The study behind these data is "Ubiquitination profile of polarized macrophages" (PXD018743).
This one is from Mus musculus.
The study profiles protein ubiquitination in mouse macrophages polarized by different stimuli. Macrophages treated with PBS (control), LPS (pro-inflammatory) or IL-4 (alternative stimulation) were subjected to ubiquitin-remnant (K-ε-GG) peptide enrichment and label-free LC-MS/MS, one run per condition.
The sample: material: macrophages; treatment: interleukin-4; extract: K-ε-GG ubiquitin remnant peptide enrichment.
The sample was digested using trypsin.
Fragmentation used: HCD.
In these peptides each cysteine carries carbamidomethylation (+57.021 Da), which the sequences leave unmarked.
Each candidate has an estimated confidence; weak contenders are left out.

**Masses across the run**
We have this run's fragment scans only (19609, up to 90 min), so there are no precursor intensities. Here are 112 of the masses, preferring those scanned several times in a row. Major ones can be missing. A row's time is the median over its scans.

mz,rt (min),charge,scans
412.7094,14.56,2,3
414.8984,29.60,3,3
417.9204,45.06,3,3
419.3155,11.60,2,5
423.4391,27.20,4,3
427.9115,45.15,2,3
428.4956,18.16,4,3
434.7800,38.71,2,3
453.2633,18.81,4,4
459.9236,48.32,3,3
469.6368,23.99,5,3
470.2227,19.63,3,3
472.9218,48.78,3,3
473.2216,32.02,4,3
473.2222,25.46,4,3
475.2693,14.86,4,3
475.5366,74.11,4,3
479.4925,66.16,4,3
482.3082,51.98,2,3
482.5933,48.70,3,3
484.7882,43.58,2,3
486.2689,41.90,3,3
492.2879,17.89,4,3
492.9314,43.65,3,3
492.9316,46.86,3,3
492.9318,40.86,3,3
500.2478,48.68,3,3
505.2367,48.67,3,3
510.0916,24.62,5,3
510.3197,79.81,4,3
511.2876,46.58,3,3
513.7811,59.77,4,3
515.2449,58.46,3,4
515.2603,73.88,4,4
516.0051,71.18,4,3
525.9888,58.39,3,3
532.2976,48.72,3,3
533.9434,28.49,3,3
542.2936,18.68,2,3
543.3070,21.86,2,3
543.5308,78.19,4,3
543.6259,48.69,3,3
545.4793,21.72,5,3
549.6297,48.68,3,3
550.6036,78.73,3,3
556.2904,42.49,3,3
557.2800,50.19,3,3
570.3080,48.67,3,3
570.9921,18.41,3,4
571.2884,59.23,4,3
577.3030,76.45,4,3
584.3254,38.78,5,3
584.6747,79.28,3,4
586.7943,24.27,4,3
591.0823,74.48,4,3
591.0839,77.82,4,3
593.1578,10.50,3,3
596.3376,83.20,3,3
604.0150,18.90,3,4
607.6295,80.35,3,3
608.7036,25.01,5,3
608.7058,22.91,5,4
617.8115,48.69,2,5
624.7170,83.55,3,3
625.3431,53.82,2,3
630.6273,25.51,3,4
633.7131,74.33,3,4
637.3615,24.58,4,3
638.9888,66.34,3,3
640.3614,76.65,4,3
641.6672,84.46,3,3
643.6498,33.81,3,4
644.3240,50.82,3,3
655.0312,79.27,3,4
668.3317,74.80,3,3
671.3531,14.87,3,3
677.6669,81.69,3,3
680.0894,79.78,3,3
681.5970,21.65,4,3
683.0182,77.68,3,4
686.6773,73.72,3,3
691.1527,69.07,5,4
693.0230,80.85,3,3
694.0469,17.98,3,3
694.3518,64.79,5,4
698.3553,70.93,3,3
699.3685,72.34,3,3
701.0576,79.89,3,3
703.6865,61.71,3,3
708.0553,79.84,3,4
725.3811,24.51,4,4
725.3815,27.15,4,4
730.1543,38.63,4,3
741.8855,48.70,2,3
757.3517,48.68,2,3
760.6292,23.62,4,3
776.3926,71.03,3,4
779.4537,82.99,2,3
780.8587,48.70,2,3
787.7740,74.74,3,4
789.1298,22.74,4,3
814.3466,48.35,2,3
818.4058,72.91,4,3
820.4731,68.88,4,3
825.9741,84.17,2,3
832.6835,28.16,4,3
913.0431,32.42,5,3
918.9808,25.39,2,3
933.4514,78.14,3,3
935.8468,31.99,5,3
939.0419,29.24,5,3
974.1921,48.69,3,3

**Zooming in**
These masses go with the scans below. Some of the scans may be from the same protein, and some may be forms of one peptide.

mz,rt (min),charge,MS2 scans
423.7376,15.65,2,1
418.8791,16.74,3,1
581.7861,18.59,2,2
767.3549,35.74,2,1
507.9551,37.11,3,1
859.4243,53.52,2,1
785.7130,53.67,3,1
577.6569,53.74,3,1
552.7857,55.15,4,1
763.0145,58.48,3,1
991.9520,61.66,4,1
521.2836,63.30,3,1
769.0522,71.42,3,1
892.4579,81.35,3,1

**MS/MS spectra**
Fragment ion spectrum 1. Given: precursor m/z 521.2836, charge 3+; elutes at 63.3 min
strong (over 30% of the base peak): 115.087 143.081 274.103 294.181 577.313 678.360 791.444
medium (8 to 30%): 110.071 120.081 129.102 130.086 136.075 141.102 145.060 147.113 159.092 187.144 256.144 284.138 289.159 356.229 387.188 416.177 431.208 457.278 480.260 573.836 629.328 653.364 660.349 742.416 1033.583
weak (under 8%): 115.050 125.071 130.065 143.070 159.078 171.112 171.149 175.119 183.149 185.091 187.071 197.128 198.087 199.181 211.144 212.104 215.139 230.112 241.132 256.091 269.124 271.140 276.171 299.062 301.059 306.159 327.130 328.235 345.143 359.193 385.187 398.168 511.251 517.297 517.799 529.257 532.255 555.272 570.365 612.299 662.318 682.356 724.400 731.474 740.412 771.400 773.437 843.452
Peak identities: y1 = 147.11, y2 = 294.18, y3 = 480.26, y4 = 577.31, y4 2+ = 289.16, y5 = 678.36, y6 = 791.44, y7 = 1033.58, y7 2+ = 517.30, y8 2+ = 573.84, b2 = 143.08, b3 = 230.11, b5 = 416.18, b6 = 529.26, b7 = 771.40, y1-H2O = 129.10, y1-NH3 = 130.09, y2-H2O = 276.17, y5-H2O = 660.35, y6-H2O = 773.44, b2-H2O = 125.07, b3-H2O = 212.10, b4-H2O = 269.12, b5-H2O = 398.17, b6-H2O = 511.25, a2 = 115.09, internal SG = 145.06, internal GE = 187.07, internal LT-CO = 187.14, internal LT-H2O = 197.13, internal LT = 215.14, internal SGE-H2O = 256.09, internal PW-CO = 256.14, internal SGE = 274.10, internal PW = 284.14, internal IK(gg)-CO = 328.24, internal ASGE = 345.14, internal IK(gg) = 356.23, internal TPW = 385.19, internal SGEI = 387.19, internal PWF = 431.21, internal K(gg)LT = 457.28, internal TPWF = 532.26, imm. F = 120.08, imm. W = 159.09, y7 2+ isotope = 517.80
Proposed peptide: AASGEIK(gg)LTPWFK (prob. 99%)
Source protein: Isopentenyl-diphosphate Delta-isomerase 1 (Idi1, P58044)

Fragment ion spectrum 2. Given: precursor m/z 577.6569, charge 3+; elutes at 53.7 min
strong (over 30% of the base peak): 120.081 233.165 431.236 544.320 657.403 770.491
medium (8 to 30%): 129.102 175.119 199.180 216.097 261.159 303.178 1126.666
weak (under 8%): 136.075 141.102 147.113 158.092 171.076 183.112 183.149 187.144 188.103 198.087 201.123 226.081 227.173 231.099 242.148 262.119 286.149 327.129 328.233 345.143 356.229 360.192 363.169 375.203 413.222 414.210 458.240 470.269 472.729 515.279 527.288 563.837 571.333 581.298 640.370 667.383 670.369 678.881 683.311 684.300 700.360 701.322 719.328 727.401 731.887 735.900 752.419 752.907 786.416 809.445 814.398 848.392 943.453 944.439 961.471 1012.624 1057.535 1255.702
Peak identities: y1 = 175.12, y2 = 303.18, y3 = 431.24, y4 = 544.32, y5 = 657.40, y6 = 770.49, y7 = 1012.62, y8 = 1126.67, y8 2+ = 563.84, y9 = 1255.70, y10 2+ = 678.88, y11 2+ = 735.90, y12 2+ = 809.45, b2 = 261.16, b3 = 375.20, b6 = 719.33, b7 = 961.47, y1-NH3 = 158.09, y2-NH3 = 286.15, y3-H2O = 413.22, y3-NH3 = 414.21, y4-NH3 = 527.29, y5-NH3 = 640.37, y10-NH3 2+ = 670.37, b4-H2O = 458.24, b6-H2O = 701.32, b7-H2O = 943.45, b7-NH3 = 944.44, b7-NH3 2+ = 472.73, b8-NH3 = 1057.54, a2 = 233.17, internal NT-CO = 188.10, internal NT-H2O = 198.09, internal LL-CO = 199.18, internal NT = 216.10, internal LL = 227.17, internal TE = 231.10, internal LQ = 242.15, internal FN = 262.12, internal NTE-H2O = 327.13, internal K(gg)L-CO = 328.23, internal NTE = 345.14, internal K(gg)L = 356.23, internal NK(gg)L = 470.27, imm. F = 120.08
Proposed peptide: LFNTENK(gg)LLLQQR (prob. 99%)
Source protein: Isopentenyl-diphosphate Delta-isomerase 1 (Idi1, P58044)

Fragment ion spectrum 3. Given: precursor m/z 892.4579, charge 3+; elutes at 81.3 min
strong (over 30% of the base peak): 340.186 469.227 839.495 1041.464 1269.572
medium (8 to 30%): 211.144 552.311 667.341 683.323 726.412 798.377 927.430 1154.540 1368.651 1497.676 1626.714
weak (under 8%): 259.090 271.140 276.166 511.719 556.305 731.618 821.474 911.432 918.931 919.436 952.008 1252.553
Peak identities: y2 = 276.17, y4 = 552.31, y5 = 667.34, y6 = 798.38, y7 = 927.43, y8 = 1041.46, y9 = 1154.54, y10 = 1269.57, y11 = 1368.65, y12 = 1497.68, y13 = 1626.71, y15 2+ = 918.93, b4 = 556.31, b6 = 726.41, b7 = 839.50, y10-NH3 = 1252.55, b7-H2O = 821.47, internal IP = 211.14, internal EE = 259.09, internal PLE = 340.19, internal PLEE = 469.23, internal PLEEVD = 683.32, y15 2+ isotope = 919.44
Proposed peptide: LK(gg)AELGIPLEEVDLNEMDYLTR (prob. 99%)
Source protein: Isopentenyl-diphosphate Delta-isomerase 1 (Idi1, P58044)

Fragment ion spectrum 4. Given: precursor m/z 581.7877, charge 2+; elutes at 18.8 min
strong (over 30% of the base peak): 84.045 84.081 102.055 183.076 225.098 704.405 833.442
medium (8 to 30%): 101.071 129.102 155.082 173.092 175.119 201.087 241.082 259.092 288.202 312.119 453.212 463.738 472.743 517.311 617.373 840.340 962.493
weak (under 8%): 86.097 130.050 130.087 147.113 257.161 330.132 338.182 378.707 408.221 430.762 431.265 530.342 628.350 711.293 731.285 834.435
Peak identities: y1 = 175.12, y2 = 288.20, y3 = 530.34, y4 = 617.37, y5 = 704.41, y6 = 833.44, y7 = 962.49, b2 = 201.09, b3 = 330.13, y6-H2O 2+ = 408.22, y7-H2O 2+ = 472.74, b2-H2O = 183.08, b3-H2O = 312.12, a1 = 102.06, a2 = 173.09, internal EE-H2O = 241.08, internal EE = 259.09, imm. E-H2O = 84.05, imm. L/I = 86.10
Proposed peptide: EAEESSK(gg)IR (prob. 99%)
Source protein: Signal recognition particle receptor subunit alpha (Srpra, Q9DBG7)

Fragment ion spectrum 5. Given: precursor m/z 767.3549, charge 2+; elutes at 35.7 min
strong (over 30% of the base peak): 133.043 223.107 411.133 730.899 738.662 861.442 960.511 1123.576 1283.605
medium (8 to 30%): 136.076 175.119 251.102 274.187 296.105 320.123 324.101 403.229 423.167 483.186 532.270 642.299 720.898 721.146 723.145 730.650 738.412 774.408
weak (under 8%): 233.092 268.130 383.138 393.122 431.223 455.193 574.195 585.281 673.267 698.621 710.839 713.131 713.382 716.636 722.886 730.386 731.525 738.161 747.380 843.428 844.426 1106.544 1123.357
Peak identities: y1 = 175.12, y2 = 274.19, y3 = 403.23, y4 = 532.27, y5 = 774.41, y6 = 861.44, y6 2+ = 431.22, y7 = 960.51, y8 = 1123.58, y9 = 1283.61, y9 2+ = 642.30, b2 = 251.10, b3 = 411.13, b4 = 574.20, b5 = 673.27, y6-H2O = 843.43, y6-NH3 = 844.43, y8-NH3 = 1106.54, b2-H2O = 233.09, b3-H2O = 393.12, a2 = 223.11, a3 = 383.14, internal YC-CO = 296.11, internal YC = 324.10, internal CYV = 423.17, imm. C(cam) = 133.04, imm. Y = 136.08
Proposed peptide: SYCYVSK(gg)EEVR (prob. 99%)
Source protein: Isopentenyl-diphosphate Delta-isomerase 1 (Idi1, P58044)

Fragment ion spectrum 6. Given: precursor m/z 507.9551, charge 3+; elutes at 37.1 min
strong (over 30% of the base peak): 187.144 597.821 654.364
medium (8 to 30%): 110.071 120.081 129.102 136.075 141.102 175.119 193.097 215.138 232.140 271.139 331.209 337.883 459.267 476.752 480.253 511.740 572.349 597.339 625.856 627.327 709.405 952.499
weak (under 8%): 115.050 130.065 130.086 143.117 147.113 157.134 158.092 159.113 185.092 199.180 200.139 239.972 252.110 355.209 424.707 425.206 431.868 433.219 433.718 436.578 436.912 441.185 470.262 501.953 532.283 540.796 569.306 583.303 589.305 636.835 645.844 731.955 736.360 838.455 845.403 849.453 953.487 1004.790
Peak identities: y1 = 175.12, y2 = 232.14, y3 = 331.21, y4 = 459.27, y5 = 572.35, y6 = 709.41, y6 2+ = 355.21, y7 = 838.46, y8 = 952.50, y8 2+ = 476.75, y9 2+ = 597.82, y10 2+ = 654.36, y10 3+ = 436.58, b2 = 215.14, y1-NH3 = 158.09, y9-NH3 2+ = 589.31, y10-NH3 2+ = 645.84, a2 = 187.14, p-H2O 3+ = 501.95, imm. H = 110.07, y10 3+ isotope = 436.91
Proposed peptide: TLLK(gg)NEHIQVGR (prob. 99%)
Source protein: DnaJ homolog subfamily C member 10 (Dnajc10, Q9DC23)

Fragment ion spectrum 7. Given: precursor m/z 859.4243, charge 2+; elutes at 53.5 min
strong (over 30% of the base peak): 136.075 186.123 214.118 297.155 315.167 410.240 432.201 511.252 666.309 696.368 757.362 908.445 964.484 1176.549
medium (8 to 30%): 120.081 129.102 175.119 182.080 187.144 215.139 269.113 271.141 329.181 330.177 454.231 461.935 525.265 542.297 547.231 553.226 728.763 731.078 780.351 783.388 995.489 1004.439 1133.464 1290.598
Peak identities: y1 = 182.08, y2 = 269.11, y3 = 511.25, y7 = 964.48, y9 = 1176.55, y10 = 1290.60, b2 = 214.12, b3 = 315.17, b5 = 542.30, b3-H2O = 297.16, b4-H2O = 410.24, b5-NH3 = 525.27, a2 = 186.12, internal TL-CO = 187.14, internal TL = 215.14, internal TLN = 329.18, internal K(gg)S = 330.18, internal PNEI = 454.23, internal PDPNE = 553.23, internal PDPNEI = 666.31, internal PNEIK(gg) = 696.37, imm. Y = 136.08
Proposed peptide: NVTLNPDPNEIK(gg)SY (prob. 99%)
Source protein: Isopentenyl-diphosphate Delta-isomerase 1 (Idi1, P58044)

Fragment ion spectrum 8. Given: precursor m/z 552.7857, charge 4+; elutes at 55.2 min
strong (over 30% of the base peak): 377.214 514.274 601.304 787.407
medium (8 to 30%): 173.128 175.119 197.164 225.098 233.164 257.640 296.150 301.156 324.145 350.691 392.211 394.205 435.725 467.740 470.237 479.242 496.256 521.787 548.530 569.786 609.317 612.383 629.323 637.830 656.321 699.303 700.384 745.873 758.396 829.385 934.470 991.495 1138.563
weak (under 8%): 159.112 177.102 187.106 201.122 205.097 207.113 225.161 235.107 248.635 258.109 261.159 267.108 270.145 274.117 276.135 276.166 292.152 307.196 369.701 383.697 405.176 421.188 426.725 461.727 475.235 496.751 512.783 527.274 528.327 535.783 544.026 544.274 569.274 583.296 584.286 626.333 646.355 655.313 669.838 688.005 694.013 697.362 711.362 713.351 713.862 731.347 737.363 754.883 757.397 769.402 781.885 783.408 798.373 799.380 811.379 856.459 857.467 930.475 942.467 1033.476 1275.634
Peak identities: y1 = 175.12, y2 = 276.17, y3 = 377.21, y4 = 514.27, y4 2+ = 257.64, y5 = 601.30, y5 2+ = 301.16, y6 2+ = 350.69, y7 = 787.41, y7 2+ = 394.21, y8 = 934.47, y8 2+ = 467.74, y9 = 991.50, y9 2+ = 496.26, y10 = 1138.56, y10 2+ = 569.79, y11 2+ = 626.33, y12 2+ = 669.84, y13 2+ = 713.35, y14 2+ = 781.89, y17 3+ = 656.32, y18 3+ = 694.01, b5 = 646.36, b6 = 783.41, b6 2+ = 392.21, b7 2+ = 435.73, b8 2+ = 479.24, b9 2+ = 535.78, b10 2+ = 609.32, b11 2+ = 637.83, b12 2+ = 711.36, b13 2+ = 754.88, y4-H2O 2+ = 248.64, y5-H2O = 583.30, y5-NH3 = 584.29, y5-H2O 2+ = 292.15, y7-H2O = 769.40, b2-NH3 = 225.16, b5-NH3 = 629.32, b6-NH3 2+ = 383.70, b7-H2O 2+ = 426.73, b8-H2O 2+ = 470.24, b9-NH3 2+ = 527.27, b13-H2O 2+ = 745.87, p-NH3 4+ = 548.53, internal SV-CO = 159.11, internal SI-CO = 173.13, internal FG-CO = 177.10, internal SV = 187.11, internal SI = 201.12, internal FG = 205.10, internal FS-CO = 207.11, internal HS = 225.10, internal LF-CO = 233.16, internal FS = 235.11, internal QE = 258.11, internal LF = 261.16, internal EH = 267.11, internal FQ = 276.14, internal FQE = 405.18
Proposed peptide: KLFQEHSSIFGFSVSHTTR (prob. 99%)
Source protein: Guanylate kinase (Guk1, Q64520)
Likely interfering peptide: HWPFMVVNDAGRPK (3+), giving b2 = 324.15, y5 = 528.33, b5 = 699.30, y7 = 757.40, b6 = 798.37, y8 = 856.46

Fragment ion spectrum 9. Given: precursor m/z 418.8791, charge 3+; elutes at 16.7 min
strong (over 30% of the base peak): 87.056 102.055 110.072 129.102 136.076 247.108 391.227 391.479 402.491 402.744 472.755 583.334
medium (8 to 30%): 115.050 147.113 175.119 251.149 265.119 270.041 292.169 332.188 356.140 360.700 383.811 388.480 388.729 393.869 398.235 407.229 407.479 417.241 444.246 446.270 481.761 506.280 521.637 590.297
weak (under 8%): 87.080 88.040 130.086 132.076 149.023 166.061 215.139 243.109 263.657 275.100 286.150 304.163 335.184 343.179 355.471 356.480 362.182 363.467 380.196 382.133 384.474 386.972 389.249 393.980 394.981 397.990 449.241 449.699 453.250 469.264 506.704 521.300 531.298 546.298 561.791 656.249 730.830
Peak identities: y1 = 147.11, y2 = 389.25, y3 = 446.27, y4 = 583.33, y4 2+ = 292.17, y5 2+ = 360.70, y6 2+ = 417.24, y7 2+ = 481.76, y1-H2O = 129.10, y1-NH3 = 130.09, y7-H2O 2+ = 472.76, b2-H2O = 275.10, a1 = 102.06, a2 = 265.12, imm. H = 110.07, imm. Y = 136.08
Proposed peptide: EYEIHHGK(gg)K (prob. 99%)
Source protein: DnaJ homolog subfamily C member 10 (Dnajc10, Q9DC23)

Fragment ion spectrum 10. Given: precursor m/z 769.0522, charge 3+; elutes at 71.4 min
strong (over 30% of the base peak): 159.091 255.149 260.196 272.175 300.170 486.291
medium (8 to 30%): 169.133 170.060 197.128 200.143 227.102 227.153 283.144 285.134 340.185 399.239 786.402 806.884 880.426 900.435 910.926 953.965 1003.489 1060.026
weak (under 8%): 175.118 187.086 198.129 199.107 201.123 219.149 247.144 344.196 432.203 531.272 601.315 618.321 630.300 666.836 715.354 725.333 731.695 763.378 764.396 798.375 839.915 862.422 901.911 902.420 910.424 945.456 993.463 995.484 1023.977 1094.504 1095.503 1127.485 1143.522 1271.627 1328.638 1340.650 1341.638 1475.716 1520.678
Peak identities: y2 = 260.20, y4 = 486.29, y5 = 601.32, y6 = 715.35, y7 = 786.40, y8 = 900.44, y10 = 1143.52, y11 = 1271.63, y12 = 1328.64, y13 = 1475.72, y14 2+ = 806.88, y15 2+ = 880.43, y16 2+ = 953.97, y17 2+ = 1003.49, y18 2+ = 1060.03, b2 = 300.17, b3 = 399.24, b15 2+ = 910.42, y14-NH3 2+ = 798.38, y16-NH3 2+ = 945.46, b15-NH3 2+ = 901.91, a2 = 272.18, p-NH3 3+ = 763.38, internal PE-CO = 199.11, internal VF-CO = 219.15, internal PE = 227.10, internal VF = 247.14, internal FH = 285.13, internal PEL = 340.19, internal FFH = 432.20, internal VFFH = 531.27, imm. W = 159.09, b15-NH3 2+ isotope = 902.42, b15 2+ isotope = 910.93
Proposed peptide: WLVFFHFGKNENANDPELK (prob. 99%)
Source protein: DnaJ homolog subfamily C member 10 (Dnajc10, Q9DC23)

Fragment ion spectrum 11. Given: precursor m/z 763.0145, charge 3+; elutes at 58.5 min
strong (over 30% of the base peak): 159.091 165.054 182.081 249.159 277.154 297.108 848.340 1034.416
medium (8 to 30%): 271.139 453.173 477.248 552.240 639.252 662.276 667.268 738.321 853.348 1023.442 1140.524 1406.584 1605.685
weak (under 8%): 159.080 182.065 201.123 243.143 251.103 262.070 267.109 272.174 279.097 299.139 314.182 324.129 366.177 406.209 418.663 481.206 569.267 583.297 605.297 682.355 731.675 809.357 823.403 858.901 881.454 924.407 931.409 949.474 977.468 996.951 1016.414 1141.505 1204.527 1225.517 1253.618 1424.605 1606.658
Peak identities: y1 = 182.08, y2 = 297.11, y5 = 662.28, y7 = 848.34, y8 = 1034.42, y10 = 1204.53, y12 = 1406.58, y14 = 1605.69, y15 2+ = 924.41, b2 = 277.15, b4 = 682.36, b6 = 881.45, b9 = 1140.52, b10 = 1253.62, y2-H2O = 279.10, y8-H2O = 1016.41, a2 = 249.16, internal EH = 267.11, internal K(gg)A = 314.18, internal GEH = 324.13, internal HEV = 366.18, internal YK(gg) = 406.21, internal GEHE = 453.17, internal YK(gg)A = 477.25, internal HEVD = 481.21, internal YYK(gg) = 569.27, imm. W = 159.09
Proposed peptide: IYYK(gg)AQSDGIWGEHEVDY (prob. 99%)
Source protein: Isopentenyl-diphosphate Delta-isomerase 1 (Idi1, P58044)

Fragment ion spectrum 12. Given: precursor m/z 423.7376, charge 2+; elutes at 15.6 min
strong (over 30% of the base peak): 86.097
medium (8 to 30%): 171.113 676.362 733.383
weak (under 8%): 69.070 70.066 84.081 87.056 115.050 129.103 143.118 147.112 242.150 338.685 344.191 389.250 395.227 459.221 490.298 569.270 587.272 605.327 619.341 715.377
Peak identities: y1 = 147.11, y2 = 389.25, y3 = 490.30, y4 = 605.33, y5 = 676.36, y5 2+ = 338.69, y6 = 733.38, b2 = 171.11, b3 = 242.15, y1-H2O = 129.10, y6-H2O = 715.38, a2 = 143.12, internal TK(gg) = 344.19, internal DTK(gg) = 459.22, imm. K-NH3 = 84.08, imm. L/I = 86.10
Proposed peptide: IGADTK(gg)K (prob. 99%)
Source protein: Isopentenyl-diphosphate Delta-isomerase 1 (Idi1, P58044) (or a close relative)

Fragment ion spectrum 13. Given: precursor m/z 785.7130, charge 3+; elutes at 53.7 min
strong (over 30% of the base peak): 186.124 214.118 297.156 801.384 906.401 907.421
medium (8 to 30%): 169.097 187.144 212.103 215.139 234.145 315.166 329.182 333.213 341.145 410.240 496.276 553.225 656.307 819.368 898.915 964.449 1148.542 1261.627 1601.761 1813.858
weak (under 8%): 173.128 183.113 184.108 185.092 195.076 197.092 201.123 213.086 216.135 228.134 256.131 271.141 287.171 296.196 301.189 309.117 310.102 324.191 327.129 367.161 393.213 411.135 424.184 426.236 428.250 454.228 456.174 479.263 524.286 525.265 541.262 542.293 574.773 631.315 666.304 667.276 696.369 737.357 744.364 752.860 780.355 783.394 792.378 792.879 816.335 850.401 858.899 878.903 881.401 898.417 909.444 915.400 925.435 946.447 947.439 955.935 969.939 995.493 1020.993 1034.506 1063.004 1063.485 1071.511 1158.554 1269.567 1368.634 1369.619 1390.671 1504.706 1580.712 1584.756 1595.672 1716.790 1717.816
Against scan 7, this peptide measures about 637.28 Da heavier. Shared peaks include scan 7's b2, b3 and b5. Moved by the same mass: scan 7's y1 to 819.37 (y6 here), y2 to 906.40 (y7 here), y3 to 1148.54 (y8 here), y7 to 1601.76 (y12 here).
Peak identities: y2 = 234.15, y3 = 333.21, y4 = 496.28, y5 = 656.31, y6 = 819.37, y7 = 906.40, y8 = 1148.54, y8 2+ = 574.77, y9 = 1261.63, y9 2+ = 631.32, y10 = 1390.67, y11 = 1504.71, y11 2+ = 752.86, y12 = 1601.76, y12 2+ = 801.38, y13 = 1716.79, y13 2+ = 858.90, y14 2+ = 907.42, y15 2+ = 964.45, y16 2+ = 1020.99, y17 2+ = 1071.51, b2 = 214.12, b3 = 315.17, b4 = 428.25, b5 = 542.29, y2-H2O = 216.14, y12-H2O 2+ = 792.38, y12-NH3 2+ = 792.88, y14-H2O 2+ = 898.42, y14-NH3 2+ = 898.92, y15-NH3 2+ = 955.94, y17-NH3 2+ = 1063.00, b2-NH3 = 197.09, b3-H2O = 297.16, b4-H2O = 410.24, b5-H2O = 524.29, b5-NH3 = 525.27, a2 = 186.12, a3 = 287.17, internal VT-CO = 173.13, internal VT-H2O = 183.11, internal NP-CO = 184.11, internal PD-CO = 185.09, internal TL-CO = 187.14, internal VT = 201.12, internal NP = 212.10, internal PD = 213.09, internal TL = 215.14, internal LN = 228.13, internal NPD = 327.13, internal TLN = 329.18, internal PNE = 341.15, internal SYC = 411.14, internal NPDP = 424.18, internal TLNP = 426.24, internal PNEI = 454.23, internal DPNE = 456.17, internal PDPNE = 553.23, internal PDPNEI = 666.30, internal PNEIK(gg) = 696.37, internal PNEIK(gg)S = 783.39
Proposed peptide: NVTLNPDPNEIK(gg)SYCYVSK (prob. 99%)
Source protein: Isopentenyl-diphosphate Delta-isomerase 1 (Idi1, P58044)

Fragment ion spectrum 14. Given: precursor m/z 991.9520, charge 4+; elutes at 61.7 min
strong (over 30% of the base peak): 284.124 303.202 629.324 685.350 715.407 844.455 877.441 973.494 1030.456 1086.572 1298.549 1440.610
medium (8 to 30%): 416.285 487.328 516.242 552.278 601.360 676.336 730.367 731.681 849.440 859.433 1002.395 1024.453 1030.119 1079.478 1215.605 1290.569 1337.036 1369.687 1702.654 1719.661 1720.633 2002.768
Peak identities: y3 = 303.20, y4 = 416.29, y5 = 487.33, y6 = 601.36, y7 = 715.41, y8 = 844.46, y9 = 973.49, y10 = 1086.57, y11 = 1215.61, y13 = 1369.69, y13 2+ = 685.35, y28 3+ = 1030.12, b4 = 516.24, b5 = 629.32, b6 = 730.37, b7 = 877.44, b22 2+ = 1298.55, y13-H2O 2+ = 676.34, b7-H2O = 859.43, a7 = 849.44, internal PGE = 284.12, y28 3+ isotope = 1030.46
Proposed peptide: SDAK(gg)ITFPGCFTNSCCSHPLSNPGELEENNAIGVK (prob. 90%)
Source protein: Isopentenyl-diphosphate Delta-isomerase 1 (Idi1, P58044)

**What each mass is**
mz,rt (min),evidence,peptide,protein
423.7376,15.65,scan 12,IGADTK(gg)K,Idi1 (or a close relative)
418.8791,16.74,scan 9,EYEIHHGK(gg)K,Dnajc10
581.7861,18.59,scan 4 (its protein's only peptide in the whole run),EAEESSK(gg)IR,Srpra (rests on one peptide)
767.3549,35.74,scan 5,SYCYVSK(gg)EEVR,Idi1
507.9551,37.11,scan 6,TLLK(gg)NEHIQVGR,Dnajc10
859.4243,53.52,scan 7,NVTLNPDPNEIK(gg)SY,Idi1
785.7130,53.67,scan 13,NVTLNPDPNEIK(gg)SYCYVSK,Idi1
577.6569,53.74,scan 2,LFNTENK(gg)LLLQQR,Idi1
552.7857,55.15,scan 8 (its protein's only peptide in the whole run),KLFQEHSSIFGFSVSHTTR,Guk1 (rests on one peptide)
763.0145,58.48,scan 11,IYYK(gg)AQSDGIWGEHEVDY,Idi1
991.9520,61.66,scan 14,SDAK(gg)ITFPGCFTNSCCSHPLSNPGELEENNAIGVK,Idi1
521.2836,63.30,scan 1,AASGEIK(gg)LTPWFK,Idi1
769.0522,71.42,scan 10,WLVFFHFGKNENANDPELK,Dnajc10
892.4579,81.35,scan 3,LK(gg)AELGIPLEEVDLNEMDYLTR,Idi1

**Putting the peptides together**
- Scans 1, 2, 3, 5, 7, 11, 12, 13 and 14: 9 peptides of Isopentenyl-diphosphate Delta-isomerase 1 (Idi1, P58044). These scans cover residues 31-37, 58-105, 112-151, 158-180 and 186-198 of its 227 residues. 1 of the peptides could also come from a close relative.
- Scans 6, 9 and 10: 3 peptides of DnaJ homolog subfamily C member 10 (Dnajc10, Q9DC23). These scans cover residues 367-385, 389-400 and 430-438 of its 793 residues.